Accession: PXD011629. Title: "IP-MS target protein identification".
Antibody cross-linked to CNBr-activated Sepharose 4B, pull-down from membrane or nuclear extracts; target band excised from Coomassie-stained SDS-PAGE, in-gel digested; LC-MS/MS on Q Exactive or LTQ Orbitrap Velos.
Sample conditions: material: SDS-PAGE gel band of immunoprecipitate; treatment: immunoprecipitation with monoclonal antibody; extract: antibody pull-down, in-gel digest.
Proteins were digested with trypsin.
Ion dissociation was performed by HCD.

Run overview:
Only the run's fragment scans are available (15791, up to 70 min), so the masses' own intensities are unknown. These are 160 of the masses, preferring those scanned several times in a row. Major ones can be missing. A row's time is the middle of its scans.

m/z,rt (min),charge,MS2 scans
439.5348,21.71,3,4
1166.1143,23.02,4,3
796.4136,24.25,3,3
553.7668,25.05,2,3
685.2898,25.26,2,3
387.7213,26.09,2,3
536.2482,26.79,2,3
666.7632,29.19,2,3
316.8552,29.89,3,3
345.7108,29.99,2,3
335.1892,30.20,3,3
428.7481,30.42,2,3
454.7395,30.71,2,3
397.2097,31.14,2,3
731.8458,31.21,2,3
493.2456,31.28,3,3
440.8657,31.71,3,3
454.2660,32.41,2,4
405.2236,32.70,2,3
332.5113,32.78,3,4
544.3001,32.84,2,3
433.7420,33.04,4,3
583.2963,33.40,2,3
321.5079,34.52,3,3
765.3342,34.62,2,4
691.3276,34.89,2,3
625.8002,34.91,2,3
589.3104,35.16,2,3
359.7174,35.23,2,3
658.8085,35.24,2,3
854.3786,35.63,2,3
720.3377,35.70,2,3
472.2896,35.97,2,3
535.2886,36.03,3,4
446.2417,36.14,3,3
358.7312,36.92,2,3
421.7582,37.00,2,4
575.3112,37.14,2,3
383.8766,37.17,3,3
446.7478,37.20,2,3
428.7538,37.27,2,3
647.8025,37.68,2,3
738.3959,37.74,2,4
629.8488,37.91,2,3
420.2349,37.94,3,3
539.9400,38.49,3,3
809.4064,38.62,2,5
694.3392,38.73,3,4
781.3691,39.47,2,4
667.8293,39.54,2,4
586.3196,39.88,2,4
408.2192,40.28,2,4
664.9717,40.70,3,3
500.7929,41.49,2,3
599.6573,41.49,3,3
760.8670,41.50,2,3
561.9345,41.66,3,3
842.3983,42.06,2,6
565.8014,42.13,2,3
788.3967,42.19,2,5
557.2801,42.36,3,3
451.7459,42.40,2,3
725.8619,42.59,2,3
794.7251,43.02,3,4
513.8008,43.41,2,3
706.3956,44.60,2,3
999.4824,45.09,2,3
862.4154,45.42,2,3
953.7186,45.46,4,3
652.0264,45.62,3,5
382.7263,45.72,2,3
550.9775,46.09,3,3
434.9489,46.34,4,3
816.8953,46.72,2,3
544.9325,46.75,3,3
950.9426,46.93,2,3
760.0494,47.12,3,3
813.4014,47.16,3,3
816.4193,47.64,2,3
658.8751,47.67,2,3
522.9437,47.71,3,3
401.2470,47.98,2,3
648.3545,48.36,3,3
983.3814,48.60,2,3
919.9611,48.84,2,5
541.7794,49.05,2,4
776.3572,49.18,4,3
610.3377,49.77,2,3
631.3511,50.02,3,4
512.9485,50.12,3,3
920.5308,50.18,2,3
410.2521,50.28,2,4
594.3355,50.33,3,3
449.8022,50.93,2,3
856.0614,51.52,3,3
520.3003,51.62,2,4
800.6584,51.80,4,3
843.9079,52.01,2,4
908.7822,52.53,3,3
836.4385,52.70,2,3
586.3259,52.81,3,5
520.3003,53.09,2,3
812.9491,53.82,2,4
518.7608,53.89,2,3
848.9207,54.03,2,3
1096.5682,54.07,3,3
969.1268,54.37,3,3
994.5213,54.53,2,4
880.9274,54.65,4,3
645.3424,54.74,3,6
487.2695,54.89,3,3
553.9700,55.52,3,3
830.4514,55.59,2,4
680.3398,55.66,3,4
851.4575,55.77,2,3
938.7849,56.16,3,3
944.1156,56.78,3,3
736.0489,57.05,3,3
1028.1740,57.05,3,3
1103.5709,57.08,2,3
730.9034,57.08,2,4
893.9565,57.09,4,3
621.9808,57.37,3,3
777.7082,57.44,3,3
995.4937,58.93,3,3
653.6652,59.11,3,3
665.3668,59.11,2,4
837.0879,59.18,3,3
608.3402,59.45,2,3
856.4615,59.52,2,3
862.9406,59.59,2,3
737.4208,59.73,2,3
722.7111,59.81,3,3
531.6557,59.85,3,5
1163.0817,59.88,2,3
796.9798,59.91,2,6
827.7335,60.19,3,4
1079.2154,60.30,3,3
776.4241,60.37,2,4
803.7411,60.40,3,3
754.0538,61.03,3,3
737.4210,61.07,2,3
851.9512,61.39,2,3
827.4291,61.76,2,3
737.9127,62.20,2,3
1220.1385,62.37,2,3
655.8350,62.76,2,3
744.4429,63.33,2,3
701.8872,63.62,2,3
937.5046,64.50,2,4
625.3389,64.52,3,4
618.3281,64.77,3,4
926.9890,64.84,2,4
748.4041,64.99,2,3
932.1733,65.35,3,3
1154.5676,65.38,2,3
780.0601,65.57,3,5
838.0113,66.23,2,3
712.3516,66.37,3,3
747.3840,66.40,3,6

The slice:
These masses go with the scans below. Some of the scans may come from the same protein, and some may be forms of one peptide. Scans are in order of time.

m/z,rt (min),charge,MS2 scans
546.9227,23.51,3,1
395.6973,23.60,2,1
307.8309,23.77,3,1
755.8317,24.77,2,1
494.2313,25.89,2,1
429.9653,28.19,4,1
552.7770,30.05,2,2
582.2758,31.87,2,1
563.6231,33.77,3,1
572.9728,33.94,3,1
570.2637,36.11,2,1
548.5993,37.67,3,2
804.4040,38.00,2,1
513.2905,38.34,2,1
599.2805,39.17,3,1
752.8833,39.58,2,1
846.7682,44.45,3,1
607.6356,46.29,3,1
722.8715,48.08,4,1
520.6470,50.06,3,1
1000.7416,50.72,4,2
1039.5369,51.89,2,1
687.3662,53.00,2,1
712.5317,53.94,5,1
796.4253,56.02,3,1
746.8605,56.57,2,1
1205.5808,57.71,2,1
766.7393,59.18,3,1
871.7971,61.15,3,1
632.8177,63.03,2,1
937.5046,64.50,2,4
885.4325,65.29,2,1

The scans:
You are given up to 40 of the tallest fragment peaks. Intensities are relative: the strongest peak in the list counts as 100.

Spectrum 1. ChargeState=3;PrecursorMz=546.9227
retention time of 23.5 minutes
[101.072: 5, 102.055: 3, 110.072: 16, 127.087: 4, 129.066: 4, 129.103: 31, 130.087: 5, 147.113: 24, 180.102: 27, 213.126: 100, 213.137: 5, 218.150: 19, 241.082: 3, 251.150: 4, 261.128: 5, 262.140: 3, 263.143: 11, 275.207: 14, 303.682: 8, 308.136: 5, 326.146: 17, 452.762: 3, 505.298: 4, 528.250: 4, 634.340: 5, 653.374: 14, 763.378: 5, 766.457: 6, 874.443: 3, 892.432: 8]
Top hit: LM(+15.99)ETQQEEETEKK
Probability correct: 99%
Competing matches: none close
Source protein: cGMP-inhibited 3',5'-cyclic phosphodiesterase 3B (PDE3B, Q13370, Homo sapiens)
Fragment matches: y(1) 147.113 | y(2) 275.207 | y(4) 505.298 | y(5) 634.340 | y(6) 763.378 | y(7) 892.432 | b(2) 261.128 | y(1)-H2O 129.103 | y(1)-NH3 130.087 | immonium Q 101.072 | immonium E 102.055

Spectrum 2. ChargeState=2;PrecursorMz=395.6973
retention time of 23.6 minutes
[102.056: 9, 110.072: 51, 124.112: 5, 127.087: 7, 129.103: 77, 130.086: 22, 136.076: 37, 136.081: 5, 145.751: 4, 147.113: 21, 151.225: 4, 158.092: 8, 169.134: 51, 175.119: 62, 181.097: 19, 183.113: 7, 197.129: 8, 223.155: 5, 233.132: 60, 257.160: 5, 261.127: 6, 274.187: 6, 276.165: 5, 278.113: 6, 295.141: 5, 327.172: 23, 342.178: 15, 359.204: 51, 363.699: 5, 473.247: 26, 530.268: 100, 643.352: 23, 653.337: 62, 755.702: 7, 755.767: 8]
Top hit: M(+15.99)LGNPSR
Probability correct: 99%
Competing matches: none close
Source protein: Peptidyl-prolyl cis-trans isomerase FKBP8 (FKBP8, Q14318, Homo sapiens)
Fragment matches: y(1) 175.119 | y(3) 359.204 | y(4) 473.247 | y(5) 530.268 | y(6) 643.352 | b(2) 261.127 | y(1)-NH3 158.092 | y(3)-NH3 342.178 | b(2)-CH4SO 197.129 | a(2) 233.132 | p-CH4SO++ 363.699

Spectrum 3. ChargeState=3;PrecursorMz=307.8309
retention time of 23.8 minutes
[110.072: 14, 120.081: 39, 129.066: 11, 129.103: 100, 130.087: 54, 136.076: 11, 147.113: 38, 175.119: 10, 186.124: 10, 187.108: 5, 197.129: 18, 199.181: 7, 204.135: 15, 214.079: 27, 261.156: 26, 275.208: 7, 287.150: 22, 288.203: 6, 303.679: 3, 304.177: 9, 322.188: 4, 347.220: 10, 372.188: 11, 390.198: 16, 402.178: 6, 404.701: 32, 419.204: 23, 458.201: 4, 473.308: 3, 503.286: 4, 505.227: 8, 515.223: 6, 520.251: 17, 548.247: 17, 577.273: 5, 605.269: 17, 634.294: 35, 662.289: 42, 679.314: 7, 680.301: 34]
Top hit: IFRDEGGK
Probability correct: 99%
Competing matches: none close
Source protein: ADP/ATP translocase 3 (SLC25A6, P12236, Homo sapiens)
Fragment matches: y(1) 147.113 | y(2) 204.135 | y(4) 390.198 | y(5) 505.227 | y(7)++ 404.701 | y(1)-H2O 129.103 | y(1)-NH3 130.087 | y(2)-H2O 186.124 | y(2)-NH3 187.108 | y(4)-H2O 372.188 | internal FRD 419.204 | internal RDEG 458.201 | internal FRDE 548.247 | immonium F 120.081

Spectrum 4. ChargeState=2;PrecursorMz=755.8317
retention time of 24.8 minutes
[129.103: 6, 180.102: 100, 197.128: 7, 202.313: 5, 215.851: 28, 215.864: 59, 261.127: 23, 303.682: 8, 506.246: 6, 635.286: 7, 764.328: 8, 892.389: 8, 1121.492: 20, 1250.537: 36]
Relative to scan 1, the neutral mass is about 128.10 Da lighter. Recurring here: scan 1's b(2). Shifted by that mass: that scan's y(5) to 506.246 (y(4) here), y(6) to 635.286 (y(5) here), y(7) to 764.328 (y(6) here).
Top hit: LM(+15.99)ETQQEEETEK
Probability correct: 99%
Competing matches: none close
Source protein: cGMP-inhibited 3',5'-cyclic phosphodiesterase 3B (PDE3B, Q13370, Homo sapiens)
Fragment matches: y(4) 506.246 | y(5) 635.286 | y(6) 764.328 | y(7) 892.389 | y(9) 1121.492 | y(10) 1250.537 | b(2) 261.127 | y(1)-H2O 129.103 | b(2)-CH4SO 197.128

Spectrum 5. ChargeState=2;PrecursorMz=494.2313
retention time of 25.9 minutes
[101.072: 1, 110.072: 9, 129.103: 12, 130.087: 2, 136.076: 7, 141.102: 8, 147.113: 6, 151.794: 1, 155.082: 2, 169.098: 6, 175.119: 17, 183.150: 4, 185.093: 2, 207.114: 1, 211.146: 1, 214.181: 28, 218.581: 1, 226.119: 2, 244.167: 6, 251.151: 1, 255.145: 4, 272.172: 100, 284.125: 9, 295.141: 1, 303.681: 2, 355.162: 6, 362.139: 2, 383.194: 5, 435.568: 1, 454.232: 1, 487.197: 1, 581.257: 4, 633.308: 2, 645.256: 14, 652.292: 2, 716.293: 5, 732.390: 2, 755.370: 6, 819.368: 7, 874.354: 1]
Top hit: APGEVM(+15.99)DPR
Probability correct: 98%
Competing matches: none close
Source protein: Vang-like protein 1 (VANGL1, Q8TAA9, Homo sapiens)
Fragment matches: y(1) 175.119 | y(2) 272.172 | y(5) 633.308 | y(7) 819.368 | b(2) 169.098 | b(3) 226.119 | b(4) 355.162 | b(5) 454.232 | b(7) 716.293 | y(2)-NH3 255.145 | y(7)-CH4SO 755.370 | b(7)-CH4SO 652.292 | a(2) 141.102 | internal PG 155.082 | internal PGE 284.125 | internal VM(+15.99)D 362.139 | internal PGEV 383.194 | internal PGEVM(+15.99)D 645.256

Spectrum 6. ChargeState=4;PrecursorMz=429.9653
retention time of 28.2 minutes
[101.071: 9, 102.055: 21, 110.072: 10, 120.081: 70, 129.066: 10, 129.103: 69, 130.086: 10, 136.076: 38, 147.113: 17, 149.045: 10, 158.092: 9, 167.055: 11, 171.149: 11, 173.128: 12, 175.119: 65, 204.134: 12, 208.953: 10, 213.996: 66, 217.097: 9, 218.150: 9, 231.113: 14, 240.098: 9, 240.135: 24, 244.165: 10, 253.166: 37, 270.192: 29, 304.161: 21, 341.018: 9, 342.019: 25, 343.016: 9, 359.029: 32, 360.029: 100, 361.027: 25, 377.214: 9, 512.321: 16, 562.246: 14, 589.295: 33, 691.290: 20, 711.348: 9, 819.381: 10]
Top hit: LRLEEEQKEEEER
Probability correct: 99%
Competing matches: none close
Source protein: DDRGK domain-containing protein 1 (DDRGK1, Q96HY6, Homo sapiens)
Fragment matches: y(1) 175.119 | y(2) 304.161 | y(4) 562.246 | y(5) 691.290 | y(6) 819.381 | b(2) 270.192 | b(4) 512.321 | y(1)-NH3 158.092 | b(2)-NH3 253.166 | immonium Q 101.071 | immonium E 102.055

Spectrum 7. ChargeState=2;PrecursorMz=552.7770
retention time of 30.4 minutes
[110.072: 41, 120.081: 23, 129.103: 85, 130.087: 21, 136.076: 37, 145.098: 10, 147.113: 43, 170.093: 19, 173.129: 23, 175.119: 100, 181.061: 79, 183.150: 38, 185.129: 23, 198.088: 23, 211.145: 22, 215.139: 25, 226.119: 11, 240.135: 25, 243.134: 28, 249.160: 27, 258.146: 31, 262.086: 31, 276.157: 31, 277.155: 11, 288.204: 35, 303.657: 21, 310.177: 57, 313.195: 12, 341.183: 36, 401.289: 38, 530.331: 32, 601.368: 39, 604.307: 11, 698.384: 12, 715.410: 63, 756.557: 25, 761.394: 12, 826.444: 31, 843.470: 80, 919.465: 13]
Top hit: NM(+15.99)QNAEIIR
Probability correct: 99%
Competing matches: none close
Source protein: Cohesin subunit SA-1 (STAG1, Q8WVM7, Homo sapiens)
Fragment matches: y(1) 175.119 | y(2) 288.204 | y(3) 401.289 | y(4) 530.331 | y(5) 601.368 | y(6) 715.410 | y(7) 843.470 | b(2) 262.086 | y(6)-NH3 698.384 | y(7)-NH3 826.444 | b(2)-CH4SO 198.088

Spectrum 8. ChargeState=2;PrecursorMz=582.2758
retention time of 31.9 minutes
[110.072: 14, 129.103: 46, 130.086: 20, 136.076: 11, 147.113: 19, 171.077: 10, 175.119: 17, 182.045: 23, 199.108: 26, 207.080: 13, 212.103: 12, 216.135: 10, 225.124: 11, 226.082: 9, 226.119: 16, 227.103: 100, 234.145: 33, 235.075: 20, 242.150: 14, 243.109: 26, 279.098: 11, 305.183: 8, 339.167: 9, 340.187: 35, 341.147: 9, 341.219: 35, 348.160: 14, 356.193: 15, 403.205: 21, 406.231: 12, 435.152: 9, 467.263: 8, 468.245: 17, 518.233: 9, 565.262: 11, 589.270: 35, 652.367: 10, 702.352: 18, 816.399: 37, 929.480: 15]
Top hit: M(+15.99)SLNIADNNR
Probability correct: 99%
Competing matches: none close
Source protein: E3 ubiquitin-protein ligase AMFR (AMFR, Q9UKV5, Homo sapiens)
Fragment matches: y(1) 175.119 | y(3) 403.205 | y(4) 518.233 | y(5) 589.270 | y(6) 702.352 | y(7) 816.399 | y(8) 929.480 | b(2) 235.075 | b(3) 348.160 | b(2)-CH4SO 171.077 | a(2) 207.080 | internal LNI 341.219

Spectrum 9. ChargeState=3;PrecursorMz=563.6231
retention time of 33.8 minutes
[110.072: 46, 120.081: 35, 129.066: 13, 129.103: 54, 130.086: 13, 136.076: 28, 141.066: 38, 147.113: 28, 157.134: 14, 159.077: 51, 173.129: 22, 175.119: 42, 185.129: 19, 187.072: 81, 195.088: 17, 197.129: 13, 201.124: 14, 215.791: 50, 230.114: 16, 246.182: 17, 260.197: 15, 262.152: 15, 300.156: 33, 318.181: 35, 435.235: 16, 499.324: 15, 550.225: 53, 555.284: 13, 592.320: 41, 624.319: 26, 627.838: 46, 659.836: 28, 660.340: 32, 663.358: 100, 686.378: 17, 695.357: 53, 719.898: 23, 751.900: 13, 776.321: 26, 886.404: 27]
Top hit: GEIAASIATHM(+15.99)RPYR
Probability correct: 90%
Competing matches: none close
Source protein: Protein SCO1 homolog, mitochondrial (SCO1, O75880, Homo sapiens)
Fragment matches: y(1) 175.119 | y(3) 435.235 | y(10)++ 624.319 | y(11)++ 659.836 | y(12)++ 695.357 | y(13)++ 751.900 | b(2) 187.072 | b(3) 300.156 | y(10)-CH4SO++ 592.320 | y(11)-CH4SO++ 627.838 | y(12)-CH4SO++ 663.358 | y(13)-CH4SO++ 719.898 | a(2) 159.077 | internal AAS 230.114 | immonium H 110.072 | immonium Y 136.076 | y(11)++ 13C 660.340

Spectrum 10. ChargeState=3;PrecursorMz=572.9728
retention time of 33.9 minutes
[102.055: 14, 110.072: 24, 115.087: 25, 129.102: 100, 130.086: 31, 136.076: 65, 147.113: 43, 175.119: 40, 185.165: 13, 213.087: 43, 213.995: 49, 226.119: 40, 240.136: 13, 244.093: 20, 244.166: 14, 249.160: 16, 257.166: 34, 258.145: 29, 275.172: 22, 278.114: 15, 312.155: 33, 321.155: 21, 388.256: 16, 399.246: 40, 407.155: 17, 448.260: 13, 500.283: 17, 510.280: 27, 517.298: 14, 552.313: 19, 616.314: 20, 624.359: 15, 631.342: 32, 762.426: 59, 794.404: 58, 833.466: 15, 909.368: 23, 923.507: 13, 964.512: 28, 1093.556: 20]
Top hit: RKNPQEGLYNELQK
Probability correct: 99%
Competing matches: none close
Source protein: T-cell surface glycoprotein CD3 zeta chain (CD247, P20963, Homo sapiens)
Fragment matches: y(1) 147.113 | y(2) 275.172 | y(3) 388.256 | y(4) 517.298 | y(5) 631.342 | y(6) 794.404 | y(8) 964.512 | y(9) 1093.556 | b(3) 399.246 | b(5) 624.359 | b(8) 923.507 | y(1)-H2O 129.102 | y(1)-NH3 130.086 | y(2)-NH3 258.145 | internal YNE 407.155 | immonium E 102.055 | immonium Y 136.076

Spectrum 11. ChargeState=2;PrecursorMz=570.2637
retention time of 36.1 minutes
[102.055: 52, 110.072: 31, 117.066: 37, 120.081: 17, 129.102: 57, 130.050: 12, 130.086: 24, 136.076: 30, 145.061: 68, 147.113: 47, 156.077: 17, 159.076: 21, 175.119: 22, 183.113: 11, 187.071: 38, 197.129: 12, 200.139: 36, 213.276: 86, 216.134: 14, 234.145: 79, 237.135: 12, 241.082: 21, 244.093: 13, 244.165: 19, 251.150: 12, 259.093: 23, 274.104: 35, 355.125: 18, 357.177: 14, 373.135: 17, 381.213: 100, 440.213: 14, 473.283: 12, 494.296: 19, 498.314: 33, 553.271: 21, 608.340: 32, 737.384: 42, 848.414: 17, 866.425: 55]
Top hit: SGEEENIFSK
Probability correct: 99%
Competing matches: none close
Source protein: cGMP-inhibited 3',5'-cyclic phosphodiesterase 3B (PDE3B, Q13370, Homo sapiens)
Fragment matches: y(1) 147.113 | y(2) 234.145 | y(3) 381.213 | y(4) 494.296 | y(5) 608.340 | y(6) 737.384 | y(7) 866.425 | b(2) 145.061 | b(3) 274.104 | y(1)-H2O 129.102 | y(1)-NH3 130.086 | y(2)-H2O 216.134 | y(7)-H2O 848.414 | a(2) 117.066 | internal GE-CO 159.076 | internal GE 187.071 | internal EE-H2O 241.082 | internal EN 244.093 | internal EE 259.093 | internal EEN-H2O 355.125 | internal ENI 357.177 | internal EEN 373.135 | immonium E 102.055 | immonium F 120.081

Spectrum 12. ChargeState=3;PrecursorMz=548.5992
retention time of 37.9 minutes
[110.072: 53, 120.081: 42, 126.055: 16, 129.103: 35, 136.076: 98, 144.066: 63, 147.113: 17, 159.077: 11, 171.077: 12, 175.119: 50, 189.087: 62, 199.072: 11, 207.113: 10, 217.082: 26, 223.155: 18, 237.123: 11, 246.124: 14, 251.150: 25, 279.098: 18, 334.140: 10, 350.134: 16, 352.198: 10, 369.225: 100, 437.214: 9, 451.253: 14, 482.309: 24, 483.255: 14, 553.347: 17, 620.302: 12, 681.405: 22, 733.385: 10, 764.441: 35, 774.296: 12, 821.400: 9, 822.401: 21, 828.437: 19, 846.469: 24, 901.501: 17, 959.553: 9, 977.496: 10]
Top hit: DTYDALHM(+15.99)QALPPR
Probability correct: 99%
Competing matches: none close
Source protein: T-cell surface glycoprotein CD3 zeta chain (CD247, P20963, Homo sapiens)
Fragment matches: y(1) 175.119 | y(3) 369.225 | y(4) 482.309 | y(5) 553.347 | y(6) 681.405 | y(7) 828.437 | y(8)++ 483.255 | b(2) 217.082 | y(3)-NH3 352.198 | y(7)-CH4SO 764.441 | y(8)-CH4SO 901.501 | y(8)-CH4SO++ 451.253 | b(2)-H2O 199.072 | a(2) 189.087 | p++ 822.401 | internal LH-CO 223.155 | internal LH 251.150 | internal YD 279.098 | internal YDA 350.134 | internal DALH 437.214 | immonium H 110.072 | immonium Y 136.076

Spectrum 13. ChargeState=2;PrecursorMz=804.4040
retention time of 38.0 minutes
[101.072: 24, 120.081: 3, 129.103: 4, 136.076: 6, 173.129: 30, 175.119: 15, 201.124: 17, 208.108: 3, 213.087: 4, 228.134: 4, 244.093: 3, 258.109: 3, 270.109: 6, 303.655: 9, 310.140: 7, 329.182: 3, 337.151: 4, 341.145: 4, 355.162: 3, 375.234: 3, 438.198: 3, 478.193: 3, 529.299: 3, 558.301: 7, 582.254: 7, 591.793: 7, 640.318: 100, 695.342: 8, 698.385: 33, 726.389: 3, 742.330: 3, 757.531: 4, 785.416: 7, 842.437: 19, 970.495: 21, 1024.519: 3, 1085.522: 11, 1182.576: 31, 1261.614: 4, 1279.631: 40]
Top hit: SLQPPDGAGSPPESLR
Probability correct: 99%
Competing matches: none close
Source protein: cGMP-inhibited 3',5'-cyclic phosphodiesterase 3B (PDE3B, Q13370, Homo sapiens)
Fragment matches: y(1) 175.119 | y(3) 375.234 | y(6) 698.385 | y(7) 785.416 | y(8) 842.437 | y(10) 970.495 | y(11) 1085.522 | y(12) 1182.576 | y(12)++ 591.793 | y(13) 1279.631 | y(13)++ 640.318 | b(2) 201.124 | b(3) 329.182 | b(7) 695.342 | y(13)-H2O 1261.614 | a(2) 173.129 | internal PD 213.087 | internal DGA 244.093 | internal PDG 270.109 | internal PPD 310.140 | internal PDGA 341.145 | internal QPPD 438.198 | immonium Q 101.072

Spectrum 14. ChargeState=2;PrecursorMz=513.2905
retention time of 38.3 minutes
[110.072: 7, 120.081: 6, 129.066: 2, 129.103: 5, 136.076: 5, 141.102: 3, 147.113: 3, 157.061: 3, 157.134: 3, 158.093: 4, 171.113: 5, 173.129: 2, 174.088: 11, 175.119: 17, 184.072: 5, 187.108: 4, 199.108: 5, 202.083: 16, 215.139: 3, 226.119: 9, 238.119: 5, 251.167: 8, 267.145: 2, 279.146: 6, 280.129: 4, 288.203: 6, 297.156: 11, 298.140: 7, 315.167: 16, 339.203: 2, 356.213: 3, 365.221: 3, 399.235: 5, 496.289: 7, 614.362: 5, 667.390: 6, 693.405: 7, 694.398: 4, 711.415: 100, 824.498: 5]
Top hit: NSLPTPQLR
Probability correct: 99%
Competing matches: none close
Source protein: cGMP-inhibited 3',5'-cyclic phosphodiesterase 3B (PDE3B, Q13370, Homo sapiens)
Fragment matches: y(1) 175.119 | y(2) 288.203 | y(5) 614.362 | y(6) 711.415 | y(6)++ 356.213 | y(7) 824.498 | b(2) 202.083 | b(3) 315.167 | y(1)-NH3 158.093 | y(3)-NH3 399.235 | y(4)-NH3 496.289 | y(6)-H2O 693.405 | b(2)-H2O 184.072 | b(3)-H2O 297.156 | b(3)-NH3 298.140 | a(2) 174.088 | internal PT-CO 171.113 | internal PT 199.108 | internal PQ 226.119 | internal PQL 339.203

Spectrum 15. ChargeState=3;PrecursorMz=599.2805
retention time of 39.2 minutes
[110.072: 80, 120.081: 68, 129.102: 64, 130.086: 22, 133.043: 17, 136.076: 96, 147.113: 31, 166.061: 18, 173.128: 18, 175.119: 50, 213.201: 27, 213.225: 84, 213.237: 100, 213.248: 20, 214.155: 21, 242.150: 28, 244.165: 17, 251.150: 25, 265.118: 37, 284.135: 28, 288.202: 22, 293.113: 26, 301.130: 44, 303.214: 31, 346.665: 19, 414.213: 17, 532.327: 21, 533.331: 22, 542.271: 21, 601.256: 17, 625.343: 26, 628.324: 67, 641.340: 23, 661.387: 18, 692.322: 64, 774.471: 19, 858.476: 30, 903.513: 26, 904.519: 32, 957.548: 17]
Top hit: YHIQVC(+57.02)TTTPC(+57.02)M(+15.99)LR
Probability correct: 99%
Competing matches: none close
Source protein: NADH dehydrogenase [ubiquinone] flavoprotein 2, mitochondrial (NDUFV2, P19404, Homo sapiens)
Fragment matches: y(1) 175.119 | y(2) 288.202 | y(5) 692.322 | y(5)++ 346.665 | b(2) 301.130 | b(3) 414.213 | b(4) 542.271 | b(5) 641.340 | y(5)-CH4SO 628.324 | immonium H 110.072 | immonium C(cam) 133.043 | immonium Y 136.076

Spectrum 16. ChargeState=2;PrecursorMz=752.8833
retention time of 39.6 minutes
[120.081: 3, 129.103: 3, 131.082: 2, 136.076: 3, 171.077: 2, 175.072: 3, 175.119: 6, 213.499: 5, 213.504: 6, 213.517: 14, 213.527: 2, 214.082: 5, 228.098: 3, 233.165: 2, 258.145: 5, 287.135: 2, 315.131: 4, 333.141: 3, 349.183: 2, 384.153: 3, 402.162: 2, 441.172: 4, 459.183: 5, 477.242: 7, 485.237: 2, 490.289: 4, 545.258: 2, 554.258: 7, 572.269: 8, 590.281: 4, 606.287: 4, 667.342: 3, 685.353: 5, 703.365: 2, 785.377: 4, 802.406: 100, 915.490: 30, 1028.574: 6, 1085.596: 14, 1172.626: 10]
Top hit: SSGTSGLLPVEQSSR
Probability correct: 99%
Competing matches: none close
Source protein: cGMP-inhibited 3',5'-cyclic phosphodiesterase 3B (PDE3B, Q13370, Homo sapiens)
Fragment matches: y(1) 175.119 | y(3) 349.183 | y(4) 477.242 | y(5) 606.287 | y(7) 802.406 | y(8) 915.490 | y(9) 1028.574 | y(10) 1085.596 | y(11) 1172.626 | b(2) 175.072 | b(4) 333.141 | b(7) 590.281 | b(8) 703.365 | y(7)-NH3 785.377 | b(3)-H2O 214.082 | b(4)-H2O 315.131 | b(5)-H2O 402.162 | b(6)-H2O 459.183 | b(7)-H2O 572.269 | b(8)-H2O 685.353 | internal SGL 258.145

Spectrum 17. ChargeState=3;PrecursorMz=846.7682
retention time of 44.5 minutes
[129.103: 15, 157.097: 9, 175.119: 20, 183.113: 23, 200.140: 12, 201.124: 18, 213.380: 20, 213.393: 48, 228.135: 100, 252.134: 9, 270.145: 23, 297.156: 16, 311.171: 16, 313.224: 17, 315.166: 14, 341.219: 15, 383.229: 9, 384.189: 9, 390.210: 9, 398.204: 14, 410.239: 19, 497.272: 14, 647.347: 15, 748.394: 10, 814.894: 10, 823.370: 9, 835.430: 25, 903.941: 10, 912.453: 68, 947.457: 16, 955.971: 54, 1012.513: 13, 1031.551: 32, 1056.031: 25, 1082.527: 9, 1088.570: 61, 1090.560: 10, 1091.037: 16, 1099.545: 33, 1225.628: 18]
Top hit: AGVLSSLSPVNSSNHGPVSTGSLTNR
Probability correct: 99%
Competing matches: none close
Source protein: cGMP-inhibited 3',5'-cyclic phosphodiesterase 3B (PDE3B, Q13370, Homo sapiens)
Fragment matches: y(1) 175.119 | y(3) 390.210 | y(6) 647.347 | y(7) 748.394 | y(8) 835.430 | y(10) 1031.551 | y(11) 1088.570 | y(12) 1225.628 | y(18)++ 912.453 | y(19)++ 955.971 | y(20)++ 1012.513 | y(21)++ 1056.031 | y(22)++ 1099.545 | b(3) 228.135 | b(4) 341.219 | y(18)-NH3++ 903.941 | y(19)-NH3++ 947.457 | y(22)-NH3++ 1091.037 | b(5)-H2O 410.239 | b(6)-H2O 497.272 | a(3) 200.140 | a(4) 313.224 | internal GV-CO 129.103 | internal GV 157.097 | internal LS-H2O 183.113 | internal LS 201.124 | internal PVN 311.171 | internal SPVN 398.204

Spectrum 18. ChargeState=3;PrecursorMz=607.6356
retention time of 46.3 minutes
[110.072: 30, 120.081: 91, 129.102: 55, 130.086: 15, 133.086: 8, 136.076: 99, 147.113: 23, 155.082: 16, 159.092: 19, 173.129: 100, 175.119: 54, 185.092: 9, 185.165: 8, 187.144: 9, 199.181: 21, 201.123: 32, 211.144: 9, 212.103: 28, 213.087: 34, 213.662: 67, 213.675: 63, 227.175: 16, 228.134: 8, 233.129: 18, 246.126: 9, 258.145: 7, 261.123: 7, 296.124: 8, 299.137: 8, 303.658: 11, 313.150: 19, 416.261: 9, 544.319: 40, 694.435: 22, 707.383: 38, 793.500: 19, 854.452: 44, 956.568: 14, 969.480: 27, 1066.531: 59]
Top hit: SLGNAPNTPDFYQQLR
Probability correct: 99%
Competing matches: none close
Source protein: cGMP-inhibited 3',5'-cyclic phosphodiesterase 3B (PDE3B, Q13370, Homo sapiens)
Fragment matches: y(1) 175.119 | y(3) 416.261 | y(4) 544.319 | y(5) 707.383 | y(6) 854.452 | y(7) 969.480 | y(8) 1066.531 | b(2) 201.123 | b(3) 258.145 | a(2) 173.129 | internal PD-CO 185.092 | internal PN 212.103 | internal PD 213.087 | internal PNT 313.150 | immonium F 120.081 | immonium Y 136.076

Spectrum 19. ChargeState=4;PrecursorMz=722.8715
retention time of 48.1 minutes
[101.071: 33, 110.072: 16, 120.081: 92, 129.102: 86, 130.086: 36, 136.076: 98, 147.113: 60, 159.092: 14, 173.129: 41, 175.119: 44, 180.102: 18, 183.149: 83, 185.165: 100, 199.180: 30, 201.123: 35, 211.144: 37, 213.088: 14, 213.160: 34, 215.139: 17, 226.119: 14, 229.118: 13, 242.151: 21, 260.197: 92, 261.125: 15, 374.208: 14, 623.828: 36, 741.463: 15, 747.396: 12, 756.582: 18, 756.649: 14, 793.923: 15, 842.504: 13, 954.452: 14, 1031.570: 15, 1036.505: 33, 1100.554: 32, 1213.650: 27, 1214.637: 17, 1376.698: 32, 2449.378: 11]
Top hit: VLQNGGDKLETM(+15.99)PLYLEDDIRPDIK
Probability correct: 90%
Competing matches: none close
Source protein: Stearoyl-CoA desaturase (SCD, O00767, Homo sapiens)
Fragment matches: y(1) 147.113 | y(2) 260.197 | y(6) 741.463 | y(9) 1100.554 | y(10) 1213.650 | y(11) 1376.698 | y(13)++ 793.923 | b(2) 213.160 | y(1)-H2O 129.102 | y(1)-NH3 130.086 | a(2) 185.165 | internal PLY 374.208 | immonium Q 101.071 | immonium Y 136.076

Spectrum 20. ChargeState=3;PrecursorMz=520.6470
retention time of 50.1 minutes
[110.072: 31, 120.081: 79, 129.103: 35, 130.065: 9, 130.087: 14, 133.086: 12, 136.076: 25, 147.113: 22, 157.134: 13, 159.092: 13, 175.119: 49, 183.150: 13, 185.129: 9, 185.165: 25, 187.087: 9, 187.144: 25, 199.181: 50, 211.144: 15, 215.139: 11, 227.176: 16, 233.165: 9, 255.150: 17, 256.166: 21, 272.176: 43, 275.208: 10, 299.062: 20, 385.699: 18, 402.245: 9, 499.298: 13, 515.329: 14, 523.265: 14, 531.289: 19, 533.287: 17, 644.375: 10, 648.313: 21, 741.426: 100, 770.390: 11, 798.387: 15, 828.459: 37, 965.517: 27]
Top hit: LLAALLHSPQLVER
Probability correct: 90%
Competing matches: none close
Source protein: Protein NCBP2AS2 (NCBP2AS2, Q69YL0, Homo sapiens)
Fragment matches: y(1) 175.119 | y(5) 644.375 | y(6) 741.426 | y(7) 828.459 | y(8) 965.517 | b(2) 227.176 | y(9)-NH3++ 531.289 | a(2) 199.181 | internal LAA 256.166 | immonium H 110.072

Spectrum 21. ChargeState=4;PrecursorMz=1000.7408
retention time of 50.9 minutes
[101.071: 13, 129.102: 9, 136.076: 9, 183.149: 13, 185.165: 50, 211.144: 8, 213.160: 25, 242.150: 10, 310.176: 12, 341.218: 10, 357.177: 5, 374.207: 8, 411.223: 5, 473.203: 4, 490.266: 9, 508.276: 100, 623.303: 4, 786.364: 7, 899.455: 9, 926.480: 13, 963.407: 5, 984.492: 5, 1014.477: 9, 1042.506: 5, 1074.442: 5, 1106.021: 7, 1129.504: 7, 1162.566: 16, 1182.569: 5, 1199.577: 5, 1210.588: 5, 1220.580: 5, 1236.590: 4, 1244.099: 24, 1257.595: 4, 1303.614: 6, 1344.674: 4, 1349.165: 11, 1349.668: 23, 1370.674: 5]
Top hit: VLQN(+0.98)GGDKLETM(+15.99)PLYLEDDIRPDIKDDIYDPTYK
Probability correct: 55%
Competing matches: something unlisted [45%]
Source protein: Stearoyl-CoA desaturase (SCD, O00767, Homo sapiens), if the peptide is right
Fragment matches: y(2) 310.176 | y(3) 411.223 | y(4) 508.276 | y(5) 623.303 | y(6) 786.364 | y(7) 899.455 | y(8) 1014.477 | y(9) 1129.504 | y(10) 1257.595 | y(11) 1370.674 | y(18)++ 1106.021 | y(19)++ 1162.566 | y(20)++ 1244.099 | y(22)++ 1349.165 | y(31)+++ 1220.580 | b(2) 213.160 | b(3) 341.218 | b(12) 1303.614 | y(1)-H2O 129.102 | y(4)-H2O 490.266 | a(2) 185.165 | internal PL-CO 183.149 | internal PL 211.144 | internal LQ 242.150 | internal LQN(+0.98) 357.177 | internal PLY 374.207 | immonium Q 101.071 | immonium Y 136.076 | y(22)++ 13C 1349.668

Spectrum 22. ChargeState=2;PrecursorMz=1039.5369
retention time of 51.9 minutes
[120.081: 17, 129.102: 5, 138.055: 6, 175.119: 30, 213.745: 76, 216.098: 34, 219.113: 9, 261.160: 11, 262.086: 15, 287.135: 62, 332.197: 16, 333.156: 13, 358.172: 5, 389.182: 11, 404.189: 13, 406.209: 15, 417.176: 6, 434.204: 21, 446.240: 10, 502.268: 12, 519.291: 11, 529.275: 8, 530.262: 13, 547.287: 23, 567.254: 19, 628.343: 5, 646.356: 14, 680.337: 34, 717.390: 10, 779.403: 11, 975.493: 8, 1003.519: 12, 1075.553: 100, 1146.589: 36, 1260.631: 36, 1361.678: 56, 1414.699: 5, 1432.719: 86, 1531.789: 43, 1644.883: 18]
Top hit: TNAFLVATNAPQAVLYNDR
Probability correct: 99%
Competing matches: none close
Source protein: cGMP-inhibited 3',5'-cyclic phosphodiesterase 3B (PDE3B, Q13370, Homo sapiens)
Fragment matches: y(1) 175.119 | y(3) 404.189 | y(4) 567.254 | y(5) 680.337 | y(6) 779.403 | y(9) 1075.553 | y(10) 1146.589 | y(11) 1260.631 | y(12) 1361.678 | y(13) 1432.719 | y(14) 1531.789 | y(15) 1644.883 | b(2) 216.098 | b(3) 287.135 | b(4) 434.204 | b(5) 547.287 | b(6) 646.356 | b(7) 717.390 | b(10) 1003.519 | y(13)-H2O 1414.699 | b(4)-NH3 417.176 | b(5)-H2O 529.275 | b(5)-NH3 530.262 | b(6)-H2O 628.343 | a(4) 406.209 | a(5) 519.291 | internal AF 219.113 | internal FL 261.160 | internal AFL 332.197 | internal NAF 333.156 | internal ATNA 358.172 | internal NAFL 446.240 | immonium F 120.081

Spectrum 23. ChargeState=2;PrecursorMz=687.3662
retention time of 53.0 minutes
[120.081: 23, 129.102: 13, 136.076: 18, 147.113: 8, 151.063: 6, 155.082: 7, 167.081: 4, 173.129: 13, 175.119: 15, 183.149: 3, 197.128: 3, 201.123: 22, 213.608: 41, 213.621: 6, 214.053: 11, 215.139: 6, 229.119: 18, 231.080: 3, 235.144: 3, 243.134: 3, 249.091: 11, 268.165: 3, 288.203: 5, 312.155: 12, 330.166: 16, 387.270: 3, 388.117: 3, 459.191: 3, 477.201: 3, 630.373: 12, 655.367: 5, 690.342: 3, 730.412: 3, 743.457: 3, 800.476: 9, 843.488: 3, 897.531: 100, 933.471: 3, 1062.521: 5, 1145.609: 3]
Top hit: VETM(+15.99)PGLGWVLR
Probability correct: 99%
Competing matches: none close
Source protein: Protein O-linked-mannose beta-1,2-N-acetylglucosaminyltransferase 1 (POMGNT1, Q8WZA1, Homo sapiens)
Fragment matches: y(1) 175.119 | y(2) 288.203 | y(3) 387.270 | y(5) 630.373 | y(6) 743.457 | y(7) 800.476 | y(8) 897.531 | y(10) 1145.609 | b(2) 229.119 | b(3) 330.166 | b(4) 477.201 | b(3)-H2O 312.155 | b(4)-H2O 459.191 | a(2) 201.123 | p-CH4SO++ 655.367 | internal PG 155.082 | internal TM(+15.99)-H2O 231.080 | internal TM(+15.99) 249.091 | internal PGL 268.165

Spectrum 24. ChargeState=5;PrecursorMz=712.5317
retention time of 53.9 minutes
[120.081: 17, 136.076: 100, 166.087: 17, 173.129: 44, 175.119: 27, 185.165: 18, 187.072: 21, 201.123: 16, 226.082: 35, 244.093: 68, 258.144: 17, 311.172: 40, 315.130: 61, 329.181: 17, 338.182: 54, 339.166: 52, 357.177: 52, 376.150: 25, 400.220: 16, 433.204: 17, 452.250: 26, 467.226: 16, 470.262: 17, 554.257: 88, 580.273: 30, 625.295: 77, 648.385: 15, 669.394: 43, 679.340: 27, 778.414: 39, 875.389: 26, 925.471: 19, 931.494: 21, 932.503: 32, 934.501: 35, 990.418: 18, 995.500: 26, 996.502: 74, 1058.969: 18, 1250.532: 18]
Top hit: ENILVSLGAVGEGFHNYHHSFPYDYSASEYR
Probability correct: 90%
Competing matches: none close
Source protein: Stearoyl-CoA desaturase (SCD, O00767, Homo sapiens)
Fragment matches: y(1) 175.119 | y(2) 338.182 | y(3) 467.226 | y(4) 554.257 | y(5) 625.295 | y(7) 875.389 | y(8) 990.418 | y(10) 1250.532 | b(2) 244.093 | b(3) 357.177 | b(4) 470.262 | b(2)-H2O 226.082 | b(3)-H2O 339.166 | b(4)-H2O 452.250 | a(3) 329.181 | internal SL-CO 173.129 | internal GE 187.072 | internal SL 201.123 | internal SLG 258.144 | internal PYD 376.150 | immonium F 120.081 | immonium Y 136.076

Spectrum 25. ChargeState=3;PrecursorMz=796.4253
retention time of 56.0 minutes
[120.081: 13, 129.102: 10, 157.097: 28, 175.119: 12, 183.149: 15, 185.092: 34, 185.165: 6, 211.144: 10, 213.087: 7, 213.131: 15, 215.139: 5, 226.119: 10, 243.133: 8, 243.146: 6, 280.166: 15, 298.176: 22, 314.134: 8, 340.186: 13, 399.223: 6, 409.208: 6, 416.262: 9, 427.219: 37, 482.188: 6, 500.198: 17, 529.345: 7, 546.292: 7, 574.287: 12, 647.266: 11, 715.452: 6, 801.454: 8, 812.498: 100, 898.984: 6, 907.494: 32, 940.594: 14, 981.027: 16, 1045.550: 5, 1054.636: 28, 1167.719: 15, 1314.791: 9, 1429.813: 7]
Top hit: SPIEFPDTADFLNKPSVILQR
Probability correct: 99%
Competing matches: none close
Source protein: cGMP-inhibited 3',5'-cyclic phosphodiesterase 3B (PDE3B, Q13370, Homo sapiens)
Fragment matches: y(1) 175.119 | y(3) 416.262 | y(4) 529.345 | y(6) 715.452 | y(7) 812.498 | y(8) 940.594 | y(9) 1054.636 | y(10) 1167.719 | y(11) 1314.791 | y(12) 1429.813 | y(14)++ 801.454 | y(16)++ 907.494 | y(17)++ 981.027 | y(18)++ 1045.550 | b(2) 185.092 | b(3) 298.176 | b(4) 427.219 | b(5) 574.287 | y(16)-NH3++ 898.984 | b(3)-H2O 280.166 | b(4)-H2O 409.208 | a(2) 157.097 | a(4) 399.223 | a(5) 546.292 | internal PI-CO 183.149 | internal PI 211.144 | internal PD 213.087 | internal IE-CO 215.139 | internal IE 243.133 | internal NK 243.146 | internal PDT 314.134 | internal PIE 340.186 | internal PDTAD 500.198 | internal PDTADF 647.266 | immonium F 120.081

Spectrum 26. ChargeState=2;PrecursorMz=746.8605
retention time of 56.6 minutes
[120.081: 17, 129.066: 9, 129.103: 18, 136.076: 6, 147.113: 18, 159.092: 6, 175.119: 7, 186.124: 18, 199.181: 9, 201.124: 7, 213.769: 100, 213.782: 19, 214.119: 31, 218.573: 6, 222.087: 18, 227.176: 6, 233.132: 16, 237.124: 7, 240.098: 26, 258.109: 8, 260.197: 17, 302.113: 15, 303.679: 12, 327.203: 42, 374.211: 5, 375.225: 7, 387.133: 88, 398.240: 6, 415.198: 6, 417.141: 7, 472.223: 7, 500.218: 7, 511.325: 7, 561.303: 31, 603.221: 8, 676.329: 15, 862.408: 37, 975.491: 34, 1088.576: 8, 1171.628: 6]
Top hit: EQM(+15.99)ILWDWDLK
Probability correct: 99%
Competing matches: none close
Source protein: cGMP-inhibited 3',5'-cyclic phosphodiesterase 3B (PDE3B, Q13370, Homo sapiens)
Fragment matches: y(1) 147.113 | y(2) 260.197 | y(3) 375.225 | y(4) 561.303 | y(5) 676.329 | y(6) 862.408 | y(7) 975.491 | y(8) 1088.576 | b(2) 258.109 | y(1)-H2O 129.103 | b(2)-H2O 240.098 | b(3)-H2O 387.133 | b(4)-H2O 500.218 | internal IL-CO 199.181 | internal IL 227.176 | internal WD 302.113 | internal M(+15.99)IL 374.211 | internal LWD 415.198 | internal DWD 417.141 | internal WDWD 603.221 | immonium W 159.092

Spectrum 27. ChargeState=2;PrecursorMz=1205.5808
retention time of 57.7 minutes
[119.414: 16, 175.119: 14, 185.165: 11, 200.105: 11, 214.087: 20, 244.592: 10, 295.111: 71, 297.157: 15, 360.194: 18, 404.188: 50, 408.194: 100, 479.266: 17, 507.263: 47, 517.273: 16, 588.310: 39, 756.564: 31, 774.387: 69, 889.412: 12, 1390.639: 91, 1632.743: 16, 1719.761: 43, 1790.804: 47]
Top hit: FM(+15.99)LVLASNQPEQFDWAINDR
Probability correct: 99%
Competing matches: none close
Source protein: ATPase family AAA domain-containing protein 3A (ATAD3A, Q9NVI7, Homo sapiens)
Fragment matches: y(1) 175.119 | y(3) 404.188 | y(4) 517.273 | y(5) 588.310 | y(6) 774.387 | y(7) 889.412 | y(11) 1390.639 | y(13) 1632.743 | y(14) 1719.761 | y(15) 1790.804 | b(2) 295.111 | b(3) 408.194 | b(4) 507.263 | a(4) 479.266 | internal M(+15.99)LV 360.194

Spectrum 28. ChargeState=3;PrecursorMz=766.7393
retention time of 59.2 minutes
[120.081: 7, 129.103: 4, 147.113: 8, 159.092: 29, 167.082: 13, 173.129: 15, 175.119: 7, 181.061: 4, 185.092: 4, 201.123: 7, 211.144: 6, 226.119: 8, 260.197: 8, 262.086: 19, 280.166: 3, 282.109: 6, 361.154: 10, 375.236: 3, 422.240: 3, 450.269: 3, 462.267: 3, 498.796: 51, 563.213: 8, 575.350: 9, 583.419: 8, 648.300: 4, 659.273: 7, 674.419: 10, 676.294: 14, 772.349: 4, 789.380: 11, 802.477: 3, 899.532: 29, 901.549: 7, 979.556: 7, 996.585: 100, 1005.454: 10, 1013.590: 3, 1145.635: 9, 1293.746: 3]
Top hit: NM(+15.99)VSDLLTDPSLPPQVISSLR
Probability correct: 99%
Competing matches: none close
Source protein: cGMP-inhibited 3',5'-cyclic phosphodiesterase 3B (PDE3B, Q13370, Homo sapiens)
Fragment matches: y(1) 175.119 | y(3) 375.236 | y(4) 462.267 | y(5) 575.350 | y(6) 674.419 | y(7) 802.477 | y(8) 899.532 | y(8)++ 450.269 | y(9) 996.585 | y(9)++ 498.796 | y(12) 1293.746 | b(2) 262.086 | b(3) 361.154 | b(5) 563.213 | b(6) 676.294 | b(7) 789.380 | b(9) 1005.454 | y(9)-NH3 979.556 | b(6)-NH3 659.273 | b(7)-NH3 772.349 | a(6) 648.300 | internal PS-H2O 167.082 | internal SL-CO 173.129 | internal PS 185.092 | internal SL 201.123 | internal LP 211.144 | internal PQ 226.119 | internal PPQV 422.240

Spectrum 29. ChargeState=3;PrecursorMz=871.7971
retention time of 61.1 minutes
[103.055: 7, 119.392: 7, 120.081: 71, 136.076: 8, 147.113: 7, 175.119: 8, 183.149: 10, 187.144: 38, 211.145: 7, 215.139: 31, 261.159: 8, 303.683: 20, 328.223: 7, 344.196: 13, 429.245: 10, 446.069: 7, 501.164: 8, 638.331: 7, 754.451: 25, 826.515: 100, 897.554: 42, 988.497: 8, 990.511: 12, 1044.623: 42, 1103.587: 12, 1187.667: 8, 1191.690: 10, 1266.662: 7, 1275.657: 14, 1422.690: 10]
Top hit: TLLVIAHPDDEAM(+15.99)FFAPTVLGLAR
Probability correct: 90%
Competing matches: none close
Source protein: N-acetylglucosaminyl-phosphatidylinositol de-N-acetylase (PIGL, Q9Y2B2, Homo sapiens)
Fragment matches: y(1) 175.119 | y(8) 826.515 | y(9) 897.554 | y(10) 1044.623 | y(11) 1191.690 | b(2) 215.139 | b(3) 328.223 | b(12) 1275.657 | b(12)++ 638.331 | b(13) 1422.690 | a(2) 187.144 | immonium F 120.081

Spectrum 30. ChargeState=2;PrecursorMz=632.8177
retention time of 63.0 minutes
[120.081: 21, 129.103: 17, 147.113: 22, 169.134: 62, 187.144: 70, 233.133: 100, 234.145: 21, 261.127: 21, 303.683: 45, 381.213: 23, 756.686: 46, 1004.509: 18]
Top hit: M(+15.99)LDFFTIFSK
Probability correct: 90%
Competing matches: none close
Source protein: Signal recognition particle receptor subunit alpha (SRPRA, P08240, Homo sapiens)
Fragment matches: y(1) 147.113 | y(2) 234.145 | y(3) 381.213 | y(8) 1004.509 | b(2) 261.127 | y(1)-H2O 129.103 | a(2) 233.133 | immonium F 120.081

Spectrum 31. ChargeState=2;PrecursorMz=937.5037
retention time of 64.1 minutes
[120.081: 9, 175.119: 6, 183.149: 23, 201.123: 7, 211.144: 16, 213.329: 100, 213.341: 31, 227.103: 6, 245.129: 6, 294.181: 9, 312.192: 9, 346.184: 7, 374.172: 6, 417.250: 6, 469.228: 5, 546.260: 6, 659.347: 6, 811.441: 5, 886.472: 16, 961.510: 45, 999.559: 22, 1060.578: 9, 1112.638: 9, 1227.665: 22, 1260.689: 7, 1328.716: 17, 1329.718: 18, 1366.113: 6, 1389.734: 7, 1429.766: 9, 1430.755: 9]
Top hit: no reliable match

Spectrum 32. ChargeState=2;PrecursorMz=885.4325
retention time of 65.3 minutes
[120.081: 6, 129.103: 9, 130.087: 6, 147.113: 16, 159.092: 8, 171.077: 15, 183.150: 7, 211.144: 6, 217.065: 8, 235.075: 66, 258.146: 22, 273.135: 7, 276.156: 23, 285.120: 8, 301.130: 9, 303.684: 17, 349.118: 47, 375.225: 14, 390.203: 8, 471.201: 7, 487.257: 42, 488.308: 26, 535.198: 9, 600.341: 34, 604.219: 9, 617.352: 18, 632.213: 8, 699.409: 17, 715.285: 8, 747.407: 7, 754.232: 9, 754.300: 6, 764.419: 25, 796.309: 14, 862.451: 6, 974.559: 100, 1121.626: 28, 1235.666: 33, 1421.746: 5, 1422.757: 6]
Top hit: M(+15.99)SNWNFPIFELVEK
Probability correct: 99%
Competing matches: none close
Source protein: cGMP-inhibited 3',5'-cyclic phosphodiesterase 3B (PDE3B, Q13370, Homo sapiens)
Fragment matches: y(1) 147.113 | y(2) 276.156 | y(3) 375.225 | y(4) 488.308 | y(5) 617.352 | y(6) 764.419 | y(8) 974.559 | y(9) 1121.626 | y(10) 1235.666 | y(11) 1421.746 | b(2) 235.075 | b(3) 349.118 | b(4) 535.198 | b(6) 796.309 | y(1)-H2O 129.103 | y(1)-NH3 130.087 | y(2)-H2O 258.146 | b(2)-CH4SO 171.077 | b(2)-H2O 217.065 | b(3)-CH4SO 285.120 | b(4)-CH4SO 471.201 | b(5)-NH3 632.213 | internal PI-CO 183.150 | internal PI 211.144 | internal NW-CO 273.135 | internal NW 301.130 | internal IFE 390.203 | internal PIFE 487.257 | internal PIFEL 600.341 | internal PIFELV 699.409 | immonium F 120.081 | immonium W 159.092 | y(11) 13C 1422.757

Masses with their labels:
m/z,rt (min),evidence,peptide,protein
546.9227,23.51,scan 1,LM(+15.99)ETQQEEETEKK,PDE3B
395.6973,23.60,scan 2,M(+15.99)LGNPSR,FKBP8
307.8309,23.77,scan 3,IFRDEGGK,SLC25A6
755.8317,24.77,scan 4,LM(+15.99)ETQQEEETEK,PDE3B
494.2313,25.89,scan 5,APGEVM(+15.99)DPR,VANGL1
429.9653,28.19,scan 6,LRLEEEQKEEEER,DDRGK1
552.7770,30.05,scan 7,NM(+15.99)QNAEIIR,STAG1
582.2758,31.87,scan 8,M(+15.99)SLNIADNNR,AMFR
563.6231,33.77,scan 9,GEIAASIATHM(+15.99)RPYR,SCO1
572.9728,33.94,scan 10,RKNPQEGLYNELQK,CD247
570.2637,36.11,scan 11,SGEEENIFSK,PDE3B
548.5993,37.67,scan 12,DTYDALHM(+15.99)QALPPR,CD247
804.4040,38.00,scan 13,SLQPPDGAGSPPESLR,PDE3B
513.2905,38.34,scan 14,NSLPTPQLR,PDE3B
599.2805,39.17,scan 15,YHIQVC(+57.02)TTTPC(+57.02)M(+15.99)LR,NDUFV2
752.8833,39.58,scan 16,SSGTSGLLPVEQSSR,PDE3B
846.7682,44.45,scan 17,AGVLSSLSPVNSSNHGPVSTGSLTNR,PDE3B
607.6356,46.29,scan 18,SLGNAPNTPDFYQQLR,PDE3B
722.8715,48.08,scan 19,VLQNGGDKLETM(+15.99)PLYLEDDIRPDIK,SCD
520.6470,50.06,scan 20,LLAALLHSPQLVER,NCBP2AS2
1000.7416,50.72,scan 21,VLQN(+0.98)GGDKLETM(+15.99)PLYLEDDIRPDIKDDIYDPTYK (uncertain),"SCD, if the peptide is right"
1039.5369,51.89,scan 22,TNAFLVATNAPQAVLYNDR,PDE3B
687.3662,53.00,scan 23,VETM(+15.99)PGLGWVLR,POMGNT1
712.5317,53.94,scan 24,ENILVSLGAVGEGFHNYHHSFPYDYSASEYR,SCD
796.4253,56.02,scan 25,SPIEFPDTADFLNKPSVILQR,PDE3B
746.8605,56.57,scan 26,EQM(+15.99)ILWDWDLK,PDE3B
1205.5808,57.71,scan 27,FM(+15.99)LVLASNQPEQFDWAINDR,ATAD3A
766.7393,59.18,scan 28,NM(+15.99)VSDLLTDPSLPPQVISSLR,PDE3B
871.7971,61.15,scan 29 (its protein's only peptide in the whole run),TLLVIAHPDDEAM(+15.99)FFAPTVLGLAR,PIGL (rests on one peptide)
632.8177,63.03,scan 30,M(+15.99)LDFFTIFSK,SRPRA
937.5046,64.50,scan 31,unassigned,-
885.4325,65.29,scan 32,M(+15.99)SNWNFPIFELVEK,PDE3B

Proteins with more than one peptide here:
- Scans 1, 4, 11, 13, 14, 16, 17, 18, 22, 25, 26, 28 and 32: 13 peptides of cGMP-inhibited 3',5'-cyclic phosphodiesterase 3B (PDE3B, Q13370, Homo sapiens). These scans cover residues 13-28, 325-335, 361-381, 431-439, 441-455, 507-569, 602-611, 616-628, 674-687 and 829-847 of its 1112 residues.
- Scans 10 and 12: 2 peptides of T-cell surface glycoprotein CD3 zeta chain (CD247, P20963, Homo sapiens). These scans cover residues 103-116 and 151-164 of its 164 residues.
- Scans 19 and 24: 2 peptides of Stearoyl-CoA desaturase (SCD, O00767, Homo sapiens). These scans cover residues 27-51 and 284-314 of its 359 residues. Scan 21 may belong here too.